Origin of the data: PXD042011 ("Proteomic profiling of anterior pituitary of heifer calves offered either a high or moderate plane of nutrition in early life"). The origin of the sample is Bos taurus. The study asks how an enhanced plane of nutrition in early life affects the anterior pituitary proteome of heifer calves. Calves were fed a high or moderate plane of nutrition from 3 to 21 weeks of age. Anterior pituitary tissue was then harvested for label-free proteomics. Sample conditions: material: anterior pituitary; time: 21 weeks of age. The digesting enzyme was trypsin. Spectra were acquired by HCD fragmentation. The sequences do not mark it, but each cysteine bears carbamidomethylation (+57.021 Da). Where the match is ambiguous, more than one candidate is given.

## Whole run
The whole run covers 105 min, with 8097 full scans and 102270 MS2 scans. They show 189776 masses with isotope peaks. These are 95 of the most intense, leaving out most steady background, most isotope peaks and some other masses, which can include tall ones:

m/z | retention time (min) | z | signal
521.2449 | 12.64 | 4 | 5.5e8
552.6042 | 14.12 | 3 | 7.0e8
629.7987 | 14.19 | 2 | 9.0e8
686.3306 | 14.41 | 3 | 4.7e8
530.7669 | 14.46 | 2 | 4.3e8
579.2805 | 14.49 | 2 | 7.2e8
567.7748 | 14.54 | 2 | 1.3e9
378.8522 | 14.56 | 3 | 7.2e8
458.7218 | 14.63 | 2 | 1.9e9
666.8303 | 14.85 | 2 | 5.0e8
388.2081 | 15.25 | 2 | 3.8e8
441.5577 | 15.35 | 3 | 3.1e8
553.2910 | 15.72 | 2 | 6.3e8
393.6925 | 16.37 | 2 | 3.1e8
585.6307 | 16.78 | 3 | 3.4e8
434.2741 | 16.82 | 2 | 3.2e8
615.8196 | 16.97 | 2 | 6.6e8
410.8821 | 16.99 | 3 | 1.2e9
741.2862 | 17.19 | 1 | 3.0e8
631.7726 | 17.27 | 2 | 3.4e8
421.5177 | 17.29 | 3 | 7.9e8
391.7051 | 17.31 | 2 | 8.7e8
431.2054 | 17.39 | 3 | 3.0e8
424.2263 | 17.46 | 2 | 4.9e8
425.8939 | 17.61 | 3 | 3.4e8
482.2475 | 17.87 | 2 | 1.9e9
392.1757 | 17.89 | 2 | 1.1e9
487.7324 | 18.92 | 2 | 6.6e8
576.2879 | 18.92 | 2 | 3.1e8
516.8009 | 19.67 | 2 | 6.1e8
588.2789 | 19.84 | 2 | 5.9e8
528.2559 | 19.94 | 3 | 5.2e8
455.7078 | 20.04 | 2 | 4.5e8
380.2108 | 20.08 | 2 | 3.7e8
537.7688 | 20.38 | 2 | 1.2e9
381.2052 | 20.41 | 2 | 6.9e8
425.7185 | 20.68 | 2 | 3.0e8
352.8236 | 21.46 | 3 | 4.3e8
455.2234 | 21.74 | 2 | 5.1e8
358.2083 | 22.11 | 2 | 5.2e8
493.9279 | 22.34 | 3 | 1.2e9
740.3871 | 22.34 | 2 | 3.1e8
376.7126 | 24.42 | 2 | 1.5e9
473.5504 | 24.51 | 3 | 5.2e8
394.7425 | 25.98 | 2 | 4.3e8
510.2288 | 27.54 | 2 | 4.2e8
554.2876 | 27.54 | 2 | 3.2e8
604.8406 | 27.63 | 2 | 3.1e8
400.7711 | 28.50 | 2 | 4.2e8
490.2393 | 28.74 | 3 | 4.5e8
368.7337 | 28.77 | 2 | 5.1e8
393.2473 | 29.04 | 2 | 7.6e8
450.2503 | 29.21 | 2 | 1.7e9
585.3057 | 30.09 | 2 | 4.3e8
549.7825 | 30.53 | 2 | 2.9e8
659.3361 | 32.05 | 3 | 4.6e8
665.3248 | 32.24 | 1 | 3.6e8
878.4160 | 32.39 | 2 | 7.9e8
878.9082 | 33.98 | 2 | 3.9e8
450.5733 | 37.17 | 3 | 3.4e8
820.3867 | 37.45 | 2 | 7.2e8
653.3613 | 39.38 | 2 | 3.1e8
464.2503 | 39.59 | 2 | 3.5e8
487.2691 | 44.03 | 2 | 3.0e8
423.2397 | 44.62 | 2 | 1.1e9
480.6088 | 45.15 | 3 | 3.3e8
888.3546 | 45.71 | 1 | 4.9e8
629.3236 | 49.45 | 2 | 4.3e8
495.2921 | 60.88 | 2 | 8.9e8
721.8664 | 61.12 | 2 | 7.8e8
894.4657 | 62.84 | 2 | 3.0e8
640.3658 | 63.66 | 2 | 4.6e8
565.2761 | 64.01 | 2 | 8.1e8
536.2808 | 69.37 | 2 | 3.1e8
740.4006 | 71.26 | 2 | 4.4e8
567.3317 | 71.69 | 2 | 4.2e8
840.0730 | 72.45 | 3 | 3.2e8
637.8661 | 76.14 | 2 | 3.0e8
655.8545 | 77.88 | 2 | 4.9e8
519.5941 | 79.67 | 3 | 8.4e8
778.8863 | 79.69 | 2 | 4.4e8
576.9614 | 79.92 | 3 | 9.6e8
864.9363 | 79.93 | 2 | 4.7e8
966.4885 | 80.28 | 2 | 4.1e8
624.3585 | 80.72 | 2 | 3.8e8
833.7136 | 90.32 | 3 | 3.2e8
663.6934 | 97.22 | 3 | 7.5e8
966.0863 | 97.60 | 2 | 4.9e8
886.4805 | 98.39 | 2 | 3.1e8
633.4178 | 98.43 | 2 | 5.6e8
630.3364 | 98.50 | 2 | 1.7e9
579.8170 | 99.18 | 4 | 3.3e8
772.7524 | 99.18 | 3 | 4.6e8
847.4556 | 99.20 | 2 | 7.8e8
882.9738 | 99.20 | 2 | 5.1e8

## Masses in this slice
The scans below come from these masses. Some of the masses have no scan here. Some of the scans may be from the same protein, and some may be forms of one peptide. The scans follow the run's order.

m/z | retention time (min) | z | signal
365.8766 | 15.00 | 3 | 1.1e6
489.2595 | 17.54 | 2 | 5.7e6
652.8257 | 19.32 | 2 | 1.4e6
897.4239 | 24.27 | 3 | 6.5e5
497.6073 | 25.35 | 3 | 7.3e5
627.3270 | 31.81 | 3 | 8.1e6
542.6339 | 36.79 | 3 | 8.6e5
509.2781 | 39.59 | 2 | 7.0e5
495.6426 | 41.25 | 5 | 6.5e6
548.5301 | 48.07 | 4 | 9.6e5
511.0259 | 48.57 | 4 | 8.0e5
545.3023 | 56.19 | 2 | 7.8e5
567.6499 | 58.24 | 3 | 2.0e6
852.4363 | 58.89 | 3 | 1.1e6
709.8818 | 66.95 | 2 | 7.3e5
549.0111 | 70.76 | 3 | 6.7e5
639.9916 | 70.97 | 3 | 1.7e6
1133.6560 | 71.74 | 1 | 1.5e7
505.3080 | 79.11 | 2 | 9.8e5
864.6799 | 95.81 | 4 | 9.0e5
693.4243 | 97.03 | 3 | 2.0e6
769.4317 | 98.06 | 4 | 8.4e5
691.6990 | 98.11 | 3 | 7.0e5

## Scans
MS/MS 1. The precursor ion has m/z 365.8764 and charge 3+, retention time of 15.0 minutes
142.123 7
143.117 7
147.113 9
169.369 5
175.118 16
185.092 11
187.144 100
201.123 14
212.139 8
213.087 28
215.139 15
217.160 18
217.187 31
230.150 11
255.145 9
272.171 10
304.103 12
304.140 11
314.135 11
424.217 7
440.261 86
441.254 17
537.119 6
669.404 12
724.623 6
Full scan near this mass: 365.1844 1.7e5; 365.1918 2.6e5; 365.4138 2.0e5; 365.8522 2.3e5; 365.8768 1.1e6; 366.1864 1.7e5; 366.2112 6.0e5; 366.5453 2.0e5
Assigned peaks:
175.118,y1
185.092,internal PD-CO
187.144,a2
212.139,internal TK-H2O
213.087,internal PD
215.139,b2
230.150,internal TK
255.145,y2-NH3
272.171,y2
314.135,internal PDT
440.261,y4
669.404,y6
Top candidate: TLPDTKPAPR [99%]
Source protein: Tenascin XB (TNXB, A0AAA9RSG2)

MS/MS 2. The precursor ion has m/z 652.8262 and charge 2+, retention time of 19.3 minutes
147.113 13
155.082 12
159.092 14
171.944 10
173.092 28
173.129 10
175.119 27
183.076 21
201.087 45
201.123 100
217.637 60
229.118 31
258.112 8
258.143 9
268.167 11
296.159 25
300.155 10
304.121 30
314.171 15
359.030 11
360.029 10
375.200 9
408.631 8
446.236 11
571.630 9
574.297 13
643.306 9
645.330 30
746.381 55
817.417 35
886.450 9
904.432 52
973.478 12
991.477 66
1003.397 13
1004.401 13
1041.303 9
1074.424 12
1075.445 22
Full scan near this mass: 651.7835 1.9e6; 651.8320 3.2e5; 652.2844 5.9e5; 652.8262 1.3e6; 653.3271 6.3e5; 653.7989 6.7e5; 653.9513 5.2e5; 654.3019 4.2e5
Assigned peaks:
173.092,a2
173.129,internal LS-CO
175.119,y1
183.076,b2-H2O
201.087,b2
201.123,internal LS
296.159,b3-H2O
314.171,b3
375.200,y3
446.236,y4
574.297,y5
645.330,y6
746.381,y7
817.417,y8
886.450,y9-H2O
973.478,y10-H2O
991.477,y10
Top candidate: EALSSATAQAAER [99%]
Source protein: Vacuolar protein sorting 13 homolog C (VPS13C, E1BPX1)

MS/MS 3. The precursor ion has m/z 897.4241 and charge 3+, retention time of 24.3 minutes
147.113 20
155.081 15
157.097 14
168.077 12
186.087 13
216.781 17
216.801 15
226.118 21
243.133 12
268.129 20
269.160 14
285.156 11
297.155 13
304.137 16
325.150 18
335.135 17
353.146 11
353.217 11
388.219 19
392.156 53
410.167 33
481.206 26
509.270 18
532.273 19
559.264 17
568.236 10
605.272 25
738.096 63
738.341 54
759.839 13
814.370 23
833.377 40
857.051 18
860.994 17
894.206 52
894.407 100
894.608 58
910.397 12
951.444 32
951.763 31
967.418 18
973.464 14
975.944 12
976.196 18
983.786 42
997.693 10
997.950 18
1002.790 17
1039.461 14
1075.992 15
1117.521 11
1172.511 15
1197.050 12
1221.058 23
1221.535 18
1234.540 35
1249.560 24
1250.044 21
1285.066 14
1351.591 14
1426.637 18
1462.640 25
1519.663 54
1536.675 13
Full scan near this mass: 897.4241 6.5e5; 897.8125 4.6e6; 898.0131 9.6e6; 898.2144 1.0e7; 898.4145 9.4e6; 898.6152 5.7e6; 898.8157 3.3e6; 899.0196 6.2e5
Assigned peaks: -
Top candidate: unknown

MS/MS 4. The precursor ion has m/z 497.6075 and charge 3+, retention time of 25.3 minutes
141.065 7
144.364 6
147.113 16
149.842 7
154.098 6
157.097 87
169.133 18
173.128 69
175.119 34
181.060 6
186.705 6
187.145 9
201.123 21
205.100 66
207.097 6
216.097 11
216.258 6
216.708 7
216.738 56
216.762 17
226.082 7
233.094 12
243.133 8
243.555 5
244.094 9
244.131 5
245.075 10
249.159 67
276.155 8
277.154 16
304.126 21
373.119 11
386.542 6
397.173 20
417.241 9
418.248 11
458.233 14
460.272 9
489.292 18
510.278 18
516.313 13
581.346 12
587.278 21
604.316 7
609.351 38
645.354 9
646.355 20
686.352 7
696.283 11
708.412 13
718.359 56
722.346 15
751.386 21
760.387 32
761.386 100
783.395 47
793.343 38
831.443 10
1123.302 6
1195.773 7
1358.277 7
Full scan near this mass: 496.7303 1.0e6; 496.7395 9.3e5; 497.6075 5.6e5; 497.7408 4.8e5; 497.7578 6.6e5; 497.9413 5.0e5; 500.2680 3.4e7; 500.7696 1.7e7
Assigned peaks:
175.119,y1
458.233,y4
510.278,b5
587.278,y5
609.351,b6
686.352,y6
708.412,b7
783.395,y7
Top candidate: AGRPQVVPVEGPER [99%]
Source protein: Tenascin XB (TNXB, A0AAA9RSG2)

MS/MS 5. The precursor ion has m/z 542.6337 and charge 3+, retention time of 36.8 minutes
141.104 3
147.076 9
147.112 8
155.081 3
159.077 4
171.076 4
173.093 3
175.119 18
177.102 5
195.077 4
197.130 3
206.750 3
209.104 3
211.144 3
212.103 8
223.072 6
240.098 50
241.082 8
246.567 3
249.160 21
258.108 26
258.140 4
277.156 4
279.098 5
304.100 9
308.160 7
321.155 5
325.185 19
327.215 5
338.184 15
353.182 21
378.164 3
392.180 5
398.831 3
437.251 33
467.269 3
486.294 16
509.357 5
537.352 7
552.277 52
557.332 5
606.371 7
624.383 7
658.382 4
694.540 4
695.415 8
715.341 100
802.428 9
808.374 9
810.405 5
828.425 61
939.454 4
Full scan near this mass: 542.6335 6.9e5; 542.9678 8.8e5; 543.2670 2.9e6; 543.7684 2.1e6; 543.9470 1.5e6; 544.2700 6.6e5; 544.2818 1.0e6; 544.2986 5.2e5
Assigned peaks:
147.112,y1
327.215,b3
486.294,y4
509.357,a5
537.352,b5
557.332,y5
606.371,b6-H2O
624.383,b6
658.382,y6
695.415,b7
802.428,y8
Top candidate: RLGPISAEGSTAPLEK [90%]
Source protein: Tenascin XB (TNXB, A0AAA9RSG2)
Another precursor seems to contribute: EQIYDVYR, 2+, precursor 543.27. Ions: y1 175.119, b2 258.108, y2 338.184, y3 437.251, y4 552.277, y5 715.341, y6 828.425

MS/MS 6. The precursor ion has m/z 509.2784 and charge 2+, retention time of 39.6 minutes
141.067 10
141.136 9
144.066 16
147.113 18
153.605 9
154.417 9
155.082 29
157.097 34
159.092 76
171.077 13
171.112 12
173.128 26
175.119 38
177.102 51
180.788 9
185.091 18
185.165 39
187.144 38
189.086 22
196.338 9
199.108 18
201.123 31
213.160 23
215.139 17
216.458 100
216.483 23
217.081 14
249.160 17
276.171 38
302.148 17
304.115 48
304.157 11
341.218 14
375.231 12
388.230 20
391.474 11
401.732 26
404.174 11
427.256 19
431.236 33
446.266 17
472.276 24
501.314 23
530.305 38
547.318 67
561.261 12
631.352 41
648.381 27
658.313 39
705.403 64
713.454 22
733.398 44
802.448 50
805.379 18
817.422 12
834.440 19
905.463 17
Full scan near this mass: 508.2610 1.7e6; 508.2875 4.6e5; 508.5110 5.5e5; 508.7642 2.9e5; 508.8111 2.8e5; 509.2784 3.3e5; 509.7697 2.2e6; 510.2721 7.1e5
Assigned peaks:
159.092,immonium W
173.128,a2
175.119,y1
201.123,b2
431.236,y4
530.305,y5
631.352,y6
817.422,y7
Top candidate: LSWTVAQGR [98%]
Source protein: Tenascin XB (TNXB, A0AAA9RSG2)
Another precursor seems to contribute: DTPGFIVNR, 2+, precursor 509.77. Ions: b2 217.081, y3 388.230, y4 501.314, y5 648.381, y6 705.403

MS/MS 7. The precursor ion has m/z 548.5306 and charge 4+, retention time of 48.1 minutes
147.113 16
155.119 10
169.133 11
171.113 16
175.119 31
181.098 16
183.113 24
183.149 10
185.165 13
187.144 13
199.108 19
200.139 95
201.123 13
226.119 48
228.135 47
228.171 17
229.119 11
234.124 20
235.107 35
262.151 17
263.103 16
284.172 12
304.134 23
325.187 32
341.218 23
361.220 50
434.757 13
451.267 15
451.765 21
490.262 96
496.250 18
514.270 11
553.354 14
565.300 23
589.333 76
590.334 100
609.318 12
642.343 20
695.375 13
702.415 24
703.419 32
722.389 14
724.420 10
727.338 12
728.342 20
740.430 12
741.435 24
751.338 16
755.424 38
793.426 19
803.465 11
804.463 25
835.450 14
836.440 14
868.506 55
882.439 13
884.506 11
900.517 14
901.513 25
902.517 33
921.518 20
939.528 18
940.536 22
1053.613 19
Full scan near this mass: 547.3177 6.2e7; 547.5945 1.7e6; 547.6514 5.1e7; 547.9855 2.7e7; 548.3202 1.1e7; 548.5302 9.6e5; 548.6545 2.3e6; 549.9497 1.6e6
Assigned peaks:
147.113,y1
171.113,b2
284.172,y2
496.250,y4
695.375,b7
882.439,y8
Top candidate: AVRVPGDEDGVTISGLEPDHK [90%]
Source protein: Tenascin XB (TNXB, A0AAA9RSG2)
Another precursor seems to contribute: KVPQVSTPTLVEVSR, 3+, precursor 547.32. Ions: y1 175.119, b2 228.171, y2 262.151, y3 361.220, y4 490.262, y5 589.333, y6 702.415, b7 740.430, y7 803.465, y8 900.517

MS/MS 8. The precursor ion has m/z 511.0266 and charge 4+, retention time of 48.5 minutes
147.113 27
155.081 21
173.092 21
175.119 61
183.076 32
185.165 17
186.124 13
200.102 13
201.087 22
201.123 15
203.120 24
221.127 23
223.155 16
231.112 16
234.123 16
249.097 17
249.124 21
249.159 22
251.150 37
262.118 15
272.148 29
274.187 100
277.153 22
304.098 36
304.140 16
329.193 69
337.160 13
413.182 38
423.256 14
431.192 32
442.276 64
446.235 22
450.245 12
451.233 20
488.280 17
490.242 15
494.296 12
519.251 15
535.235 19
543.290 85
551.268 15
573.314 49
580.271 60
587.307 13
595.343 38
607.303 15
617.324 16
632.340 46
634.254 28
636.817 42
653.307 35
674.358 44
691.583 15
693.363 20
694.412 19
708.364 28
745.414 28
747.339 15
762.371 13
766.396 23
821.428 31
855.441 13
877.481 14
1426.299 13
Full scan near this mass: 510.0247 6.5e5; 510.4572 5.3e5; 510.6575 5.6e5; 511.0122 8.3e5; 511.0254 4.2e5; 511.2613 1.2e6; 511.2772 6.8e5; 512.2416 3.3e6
Assigned peaks:
175.119,y1
272.148,y5^2
274.187,y2
446.235,y4
543.290,y5
636.817,b12^2
693.363,b13^2
877.481,b9
Top candidate: LRVPEGPGAHEELLPGDVR [90%]
Source protein: Tenascin XB (TNXB, A0AAA9RSG2)
Another precursor seems to contribute: EAFTMIGPR, 2+, precursor 511.26. Ions: b2 201.087, y3 329.193, y4 442.276, y5 573.314, y7 821.428

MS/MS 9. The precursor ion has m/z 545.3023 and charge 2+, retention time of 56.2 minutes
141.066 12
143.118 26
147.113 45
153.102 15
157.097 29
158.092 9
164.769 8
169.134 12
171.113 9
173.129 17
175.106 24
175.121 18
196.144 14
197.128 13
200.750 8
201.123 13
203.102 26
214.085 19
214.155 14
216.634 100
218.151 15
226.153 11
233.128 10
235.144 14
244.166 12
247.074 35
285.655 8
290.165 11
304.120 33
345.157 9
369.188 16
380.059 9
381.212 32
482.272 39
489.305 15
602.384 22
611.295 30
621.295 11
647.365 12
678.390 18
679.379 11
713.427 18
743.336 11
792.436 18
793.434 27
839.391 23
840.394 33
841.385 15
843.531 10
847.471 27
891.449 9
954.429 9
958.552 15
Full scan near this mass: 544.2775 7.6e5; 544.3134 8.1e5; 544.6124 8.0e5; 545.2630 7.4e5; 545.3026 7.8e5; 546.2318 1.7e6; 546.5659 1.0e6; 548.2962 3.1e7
Assigned peaks:
147.113,y1
247.074,b2
489.305,y4
602.384,y5
713.427,y6-NH3
843.531,y7
958.552,y8
Top candidate: MDIQLTQLK [99%]
Source protein: Vacuolar protein sorting 13 homolog C (VPS13C, E1BPX1)

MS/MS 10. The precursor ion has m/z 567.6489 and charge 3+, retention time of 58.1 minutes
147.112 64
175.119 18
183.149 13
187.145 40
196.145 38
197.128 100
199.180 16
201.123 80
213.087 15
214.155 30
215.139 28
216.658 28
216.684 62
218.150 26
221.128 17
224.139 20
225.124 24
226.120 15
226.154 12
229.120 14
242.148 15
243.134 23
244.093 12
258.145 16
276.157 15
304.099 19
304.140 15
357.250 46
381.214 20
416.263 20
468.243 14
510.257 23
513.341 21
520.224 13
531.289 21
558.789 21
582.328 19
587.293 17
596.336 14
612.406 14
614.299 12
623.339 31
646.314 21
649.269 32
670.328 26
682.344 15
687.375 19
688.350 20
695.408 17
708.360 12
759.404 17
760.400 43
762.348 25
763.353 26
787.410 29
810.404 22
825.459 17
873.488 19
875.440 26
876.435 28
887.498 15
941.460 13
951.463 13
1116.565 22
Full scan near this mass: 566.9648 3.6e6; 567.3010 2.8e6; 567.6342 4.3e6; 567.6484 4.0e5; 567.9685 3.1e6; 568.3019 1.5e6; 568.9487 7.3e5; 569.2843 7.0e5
Assigned peaks:
147.112,y1
357.250,y3
513.341,y5
587.293,b5
612.406,y6
670.328,b6-H2O
688.350,b6
787.410,b7
Top candidate: DRAPFTVTNSVGVPIK [90%]
Source protein: Vacuolar protein sorting 13 homolog C (VPS13C, E1BPX1)
Another precursor seems to contribute: DIKPQLELIEDEEK, 3+, precursor 566.96. Ions: b2 229.120, y2 276.157, y4 520.224, b5 582.328, y5 649.269, b6 695.408, y6 762.348, y7 875.440

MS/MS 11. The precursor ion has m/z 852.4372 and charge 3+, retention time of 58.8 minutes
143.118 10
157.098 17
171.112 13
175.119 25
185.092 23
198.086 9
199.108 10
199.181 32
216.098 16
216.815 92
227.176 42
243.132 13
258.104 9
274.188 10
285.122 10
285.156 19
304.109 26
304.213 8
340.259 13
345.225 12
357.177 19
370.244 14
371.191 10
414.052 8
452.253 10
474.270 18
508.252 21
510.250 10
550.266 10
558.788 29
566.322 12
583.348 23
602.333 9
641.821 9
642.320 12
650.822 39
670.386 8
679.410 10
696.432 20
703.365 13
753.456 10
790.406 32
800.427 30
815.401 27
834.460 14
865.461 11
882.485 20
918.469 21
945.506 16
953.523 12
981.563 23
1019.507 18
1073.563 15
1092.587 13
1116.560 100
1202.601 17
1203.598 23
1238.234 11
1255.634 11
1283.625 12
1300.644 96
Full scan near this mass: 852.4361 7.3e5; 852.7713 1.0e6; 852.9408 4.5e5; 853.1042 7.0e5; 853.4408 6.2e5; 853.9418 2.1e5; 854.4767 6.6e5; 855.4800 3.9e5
Assigned peaks:
143.118,internal LG-CO
157.098,internal PS-CO
171.112,internal LG
175.119,y1
185.092,internal PS
198.086,internal SQ-H2O
199.108,internal PT
199.181,a2
216.098,internal SQ
227.176,b2
243.132,internal LE
274.188,y2
285.156,internal NLG
340.259,b3
345.225,y3
357.177,internal LEN
371.191,internal LGEA
474.270,y4
510.250,y9^2
550.266,y10-NH3^2
558.788,y10^2
566.322,b5-NH3
583.348,b5
602.333,y5
641.821,y12-H2O^2
642.320,y12-NH3^2
650.822,y12^2
679.410,b6-NH3
696.432,b6
703.365,y6
753.456,b7
790.406,y7
865.461,b8-NH3
882.485,b8
918.469,y8
953.523,b9
1019.507,y9
1116.560,y10
1203.598,y11
1255.634,b12
1283.625,y12-NH3
1300.644,y12
Top candidate: ILLENLGEASSQPSPTQSTQEAVR [99%]
Source protein: Vacuolar protein sorting 13 homolog C (VPS13C, E1BPX1)

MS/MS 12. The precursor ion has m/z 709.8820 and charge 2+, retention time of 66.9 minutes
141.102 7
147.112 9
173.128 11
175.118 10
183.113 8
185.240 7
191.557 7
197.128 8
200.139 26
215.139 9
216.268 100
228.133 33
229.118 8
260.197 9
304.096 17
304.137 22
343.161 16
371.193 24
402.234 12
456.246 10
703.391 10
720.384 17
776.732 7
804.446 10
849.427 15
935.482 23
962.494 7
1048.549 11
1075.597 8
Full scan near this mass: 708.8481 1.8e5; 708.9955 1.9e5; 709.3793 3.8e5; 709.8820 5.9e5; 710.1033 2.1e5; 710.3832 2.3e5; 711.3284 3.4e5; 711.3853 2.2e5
Assigned peaks:
147.112,y1
215.139,a2
260.197,y2
371.193,b3
703.391,y7
804.446,y8
935.482,y9
Top candidate: LEQIMTASLGDLK [99%]
Source protein: Vacuolar protein sorting 13 homolog C (VPS13C, E1BPX1)

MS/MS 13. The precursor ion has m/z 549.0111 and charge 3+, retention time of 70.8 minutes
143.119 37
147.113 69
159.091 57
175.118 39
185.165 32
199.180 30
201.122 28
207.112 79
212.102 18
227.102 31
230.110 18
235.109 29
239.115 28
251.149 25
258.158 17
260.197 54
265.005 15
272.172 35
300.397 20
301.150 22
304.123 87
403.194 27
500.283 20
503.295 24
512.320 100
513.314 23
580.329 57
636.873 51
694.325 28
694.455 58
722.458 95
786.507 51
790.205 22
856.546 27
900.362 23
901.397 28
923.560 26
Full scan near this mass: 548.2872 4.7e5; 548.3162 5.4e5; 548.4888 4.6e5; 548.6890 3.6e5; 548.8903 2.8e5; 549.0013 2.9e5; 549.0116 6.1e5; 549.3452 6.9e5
Assigned peaks:
147.113,y1
258.158,a2
260.197,y2
301.150,internal SVN
512.320,b4
580.329,b10^2
636.873,b11^2
694.455,a6
722.458,b6
786.507,y7
923.560,y8
Top candidate: RELIPIHSVNLLLK [99%]
Source protein: Vacuolar protein sorting 13 homolog C (VPS13C, E1BPX1)

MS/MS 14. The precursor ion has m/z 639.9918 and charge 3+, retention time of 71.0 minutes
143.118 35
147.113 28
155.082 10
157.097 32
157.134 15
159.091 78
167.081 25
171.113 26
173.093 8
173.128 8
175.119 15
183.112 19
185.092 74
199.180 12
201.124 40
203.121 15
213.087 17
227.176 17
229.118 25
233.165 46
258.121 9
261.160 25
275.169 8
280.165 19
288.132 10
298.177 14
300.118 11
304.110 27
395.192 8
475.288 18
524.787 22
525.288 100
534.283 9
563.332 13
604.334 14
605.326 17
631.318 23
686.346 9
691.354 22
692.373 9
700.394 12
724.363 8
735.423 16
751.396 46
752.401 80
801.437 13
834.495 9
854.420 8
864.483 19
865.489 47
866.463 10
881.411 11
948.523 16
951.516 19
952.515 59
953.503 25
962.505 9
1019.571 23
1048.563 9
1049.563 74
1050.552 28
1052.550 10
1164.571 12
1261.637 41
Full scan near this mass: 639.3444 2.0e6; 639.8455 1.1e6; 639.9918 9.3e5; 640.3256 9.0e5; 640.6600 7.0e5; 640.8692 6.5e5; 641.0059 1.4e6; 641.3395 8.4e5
Assigned peaks:
143.118,a2
159.091,immonium W
171.113,b2
175.119,y1
525.288,y8^2
563.332,y4
631.318,y10^2
686.346,y11-H2O^2
700.394,y5
801.437,y6
948.523,y7
1049.563,y8
1164.571,y9
1261.637,y10
Top candidate: VAWTAQPDTFTHFQLR [99%]
Source protein: Tenascin XB (TNXB, A0AAA9RSG2)

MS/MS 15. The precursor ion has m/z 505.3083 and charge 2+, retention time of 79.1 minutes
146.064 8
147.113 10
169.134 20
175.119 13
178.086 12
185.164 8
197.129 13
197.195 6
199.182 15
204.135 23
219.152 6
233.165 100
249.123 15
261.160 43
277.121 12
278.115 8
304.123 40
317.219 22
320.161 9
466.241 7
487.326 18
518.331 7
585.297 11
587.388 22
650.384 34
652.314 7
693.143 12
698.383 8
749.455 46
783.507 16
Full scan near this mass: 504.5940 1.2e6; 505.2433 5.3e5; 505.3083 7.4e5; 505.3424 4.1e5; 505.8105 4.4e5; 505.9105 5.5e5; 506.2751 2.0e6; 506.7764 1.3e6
Assigned peaks:
147.113,y1
204.135,y2
233.165,a2
261.160,b2
317.219,y3
320.161,internal VYG
487.326,y5
650.384,y6
749.455,y7
Top candidate: FLVYGLLGK [99%]
Source protein: Tenascin XB (TNXB, A0AAA9RSG2)

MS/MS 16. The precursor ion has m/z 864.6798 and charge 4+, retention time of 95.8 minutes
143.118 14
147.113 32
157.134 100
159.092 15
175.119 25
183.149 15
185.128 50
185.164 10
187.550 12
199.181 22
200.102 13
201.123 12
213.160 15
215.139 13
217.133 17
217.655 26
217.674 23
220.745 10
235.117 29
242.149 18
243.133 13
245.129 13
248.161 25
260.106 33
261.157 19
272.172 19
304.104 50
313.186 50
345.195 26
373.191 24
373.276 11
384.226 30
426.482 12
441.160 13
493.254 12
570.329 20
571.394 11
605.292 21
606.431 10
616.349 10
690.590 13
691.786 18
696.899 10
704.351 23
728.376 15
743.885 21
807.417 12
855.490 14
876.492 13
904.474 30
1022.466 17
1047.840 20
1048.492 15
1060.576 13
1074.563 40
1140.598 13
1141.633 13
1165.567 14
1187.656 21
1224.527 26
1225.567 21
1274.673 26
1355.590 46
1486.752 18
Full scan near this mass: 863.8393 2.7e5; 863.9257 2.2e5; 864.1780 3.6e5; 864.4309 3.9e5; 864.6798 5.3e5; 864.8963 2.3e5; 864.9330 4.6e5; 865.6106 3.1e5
Assigned peaks:
147.113,y1
157.134,a2
185.128,b2
248.161,y2
313.186,b3
384.226,b4
605.292,y5
704.351,y6
904.474,y8
1047.840,y28^3
1074.563,y10
1187.656,y11
1274.673,y12
Top candidate: ALQAEEMEQANHEITFSLHSLGLSLVNNETK at M+2 [85%]
Source protein: Vacuolar protein sorting 13 homolog C (VPS13C, E1BPX1)

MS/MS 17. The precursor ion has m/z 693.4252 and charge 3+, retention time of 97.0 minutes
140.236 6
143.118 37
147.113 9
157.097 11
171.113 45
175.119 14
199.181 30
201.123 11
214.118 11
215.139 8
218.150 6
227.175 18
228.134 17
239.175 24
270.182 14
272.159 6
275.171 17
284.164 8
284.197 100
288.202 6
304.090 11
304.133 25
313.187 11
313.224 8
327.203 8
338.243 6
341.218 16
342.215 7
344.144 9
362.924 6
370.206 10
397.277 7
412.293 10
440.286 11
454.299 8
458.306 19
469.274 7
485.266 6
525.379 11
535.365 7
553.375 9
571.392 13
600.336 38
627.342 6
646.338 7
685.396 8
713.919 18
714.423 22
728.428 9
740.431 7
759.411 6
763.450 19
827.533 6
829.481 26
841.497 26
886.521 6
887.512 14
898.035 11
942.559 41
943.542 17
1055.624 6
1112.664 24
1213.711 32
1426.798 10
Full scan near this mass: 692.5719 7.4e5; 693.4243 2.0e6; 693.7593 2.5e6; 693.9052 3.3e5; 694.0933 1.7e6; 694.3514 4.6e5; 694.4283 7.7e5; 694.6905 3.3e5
Assigned peaks:
143.118,a2
147.113,y1
157.097,internal GV
171.113,b2
199.181,internal LL-CO
201.123,y2-NH3
214.118,internal VGG
215.139,internal IT
218.150,y2
227.175,internal LL
270.182,internal LGV
272.159,internal TGI
275.171,y3
284.197,b3
313.187,internal GVVG
327.203,internal TKP
397.277,b4
440.286,internal ITKP
454.299,b5
485.266,y5-H2O
525.379,a6
535.365,b6-H2O
553.375,b6
600.336,y6
685.396,y14^2
713.919,y15^2
714.423,y15^2 M+1
728.428,y7
763.450,y16^2
829.481,y8
841.497,y18^2
898.035,y19^2
942.559,y9
1112.664,y11
1213.711,y12
Top candidate: GLLLGVVGGVTGIITKPVEGAK [99%]
Source protein: Vacuolar protein sorting 13 homolog C (VPS13C, E1BPX1)

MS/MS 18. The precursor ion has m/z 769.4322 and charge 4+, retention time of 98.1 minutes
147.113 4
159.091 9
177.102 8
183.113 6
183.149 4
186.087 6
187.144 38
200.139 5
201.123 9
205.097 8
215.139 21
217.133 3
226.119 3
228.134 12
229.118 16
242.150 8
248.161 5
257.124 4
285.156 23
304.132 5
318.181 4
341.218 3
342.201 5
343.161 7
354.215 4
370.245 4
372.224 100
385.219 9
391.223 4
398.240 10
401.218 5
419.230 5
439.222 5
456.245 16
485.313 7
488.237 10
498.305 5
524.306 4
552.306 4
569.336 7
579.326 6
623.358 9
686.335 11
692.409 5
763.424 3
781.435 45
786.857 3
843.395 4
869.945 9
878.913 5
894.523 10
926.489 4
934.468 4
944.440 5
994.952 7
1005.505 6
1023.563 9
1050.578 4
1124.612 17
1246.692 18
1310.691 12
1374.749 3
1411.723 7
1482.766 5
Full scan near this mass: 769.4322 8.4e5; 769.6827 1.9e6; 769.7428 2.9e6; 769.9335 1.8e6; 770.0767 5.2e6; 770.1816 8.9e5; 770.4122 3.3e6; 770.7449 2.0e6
Assigned peaks:
187.144,a2
215.139,b2
579.326,y4
692.409,y5
1050.578,y8
1246.692,y10
Top candidate: TILQADLPQHDIEILKPVNMLLYIQR [60%]
Source protein: Vacuolar protein sorting 13 homolog C (VPS13C, E1BPX1), if the peptide is right
Another precursor seems to contribute: LDLNLGAQATWTELPWLHTK, 3+, precursor 769.74. Ions: y1 147.113, b2 229.118, y2 248.161, b3 342.201, y3 385.219, b4 456.245, y4 498.305, y6 781.435, y7 894.523, y8 1023.563, y9 1124.612, y10 1310.691, y12 1482.766

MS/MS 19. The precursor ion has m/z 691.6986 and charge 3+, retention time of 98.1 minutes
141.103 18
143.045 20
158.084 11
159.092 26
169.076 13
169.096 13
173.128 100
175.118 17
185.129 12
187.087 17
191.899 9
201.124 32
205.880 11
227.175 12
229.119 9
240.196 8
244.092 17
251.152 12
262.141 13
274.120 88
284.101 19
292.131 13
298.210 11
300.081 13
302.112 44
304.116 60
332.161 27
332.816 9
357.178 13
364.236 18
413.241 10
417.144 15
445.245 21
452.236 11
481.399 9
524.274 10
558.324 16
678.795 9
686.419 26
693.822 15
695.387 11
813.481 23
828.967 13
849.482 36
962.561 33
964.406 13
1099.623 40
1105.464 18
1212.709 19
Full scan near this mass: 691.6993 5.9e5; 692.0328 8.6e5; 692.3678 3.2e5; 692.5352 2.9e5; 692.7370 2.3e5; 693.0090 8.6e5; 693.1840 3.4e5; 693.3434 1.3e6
Assigned peaks:
159.092,immonium W
175.118,y1
274.120,a2
284.101,b2-H2O
302.112,b2
332.161,internal PAY
364.236,internal IIH
417.144,b3
445.245,internal PAYI
558.324,internal PAYII
686.419,y6
695.387,internal PAYIIH
828.967,y14^2
849.482,y7
962.561,y8
1099.623,y9
1212.709,y10
Top candidate: DWDPAYIIHLYPTVTLR [99%]
Source protein: Vacuolar protein sorting 13 homolog C (VPS13C, E1BPX1)

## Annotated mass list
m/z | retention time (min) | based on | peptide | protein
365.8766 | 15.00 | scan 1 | TLPDTKPAPR | TNXB
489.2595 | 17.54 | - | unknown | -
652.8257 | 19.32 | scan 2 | EALSSATAQAAER | VPS13C
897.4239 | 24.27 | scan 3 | unknown | -
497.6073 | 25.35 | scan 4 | AGRPQVVPVEGPER | TNXB
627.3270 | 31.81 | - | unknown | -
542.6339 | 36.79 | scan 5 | RLGPISAEGSTAPLEK | TNXB
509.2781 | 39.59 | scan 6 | LSWTVAQGR | TNXB
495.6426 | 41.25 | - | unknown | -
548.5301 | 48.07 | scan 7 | AVRVPGDEDGVTISGLEPDHK | TNXB
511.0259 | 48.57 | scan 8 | LRVPEGPGAHEELLPGDVR | TNXB
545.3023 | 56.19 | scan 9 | MDIQLTQLK | VPS13C
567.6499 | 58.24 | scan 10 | DRAPFTVTNSVGVPIK | VPS13C
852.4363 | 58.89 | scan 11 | ILLENLGEASSQPSPTQSTQEAVR | VPS13C
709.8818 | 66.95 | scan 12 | LEQIMTASLGDLK | VPS13C
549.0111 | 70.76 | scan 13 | RELIPIHSVNLLLK | VPS13C
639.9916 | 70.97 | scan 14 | VAWTAQPDTFTHFQLR | TNXB
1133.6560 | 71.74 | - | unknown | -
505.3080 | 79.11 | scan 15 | FLVYGLLGK | TNXB
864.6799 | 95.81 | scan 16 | ALQAEEMEQANHEITFSLHSLGLSLVNNETK at M+2 | VPS13C
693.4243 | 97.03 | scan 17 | GLLLGVVGGVTGIITKPVEGAK | VPS13C
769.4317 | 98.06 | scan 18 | TILQADLPQHDIEILKPVNMLLYIQR (uncertain) | VPS13C, if the peptide is right
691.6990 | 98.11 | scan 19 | DWDPAYIIHLYPTVTLR | VPS13C

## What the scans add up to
- Scans 1, 4, 5, 6, 7, 8, 14 and 15: 8 peptides of Tenascin XB (TNXB, A0AAA9RSG2). These scans cover residues 1224-1258, 1441-1454, 2114-2122, 2757-2777, 3475-3484, 3558-3573 and 3596-3604 of its 4372 residues.
- Scans 2, 9, 10, 11, 12, 13, 16, 17 and 19: 9 peptides of Vacuolar protein sorting 13 homolog C (VPS13C, E1BPX1). These scans cover residues 1726-1738, 1806-1814, 1880-1903, 2141-2153, 2420-2435, 2657-2673, 3074-3104, 3353-3366 and 3523-3544 of its 3753 residues. Scan 18 may belong here too.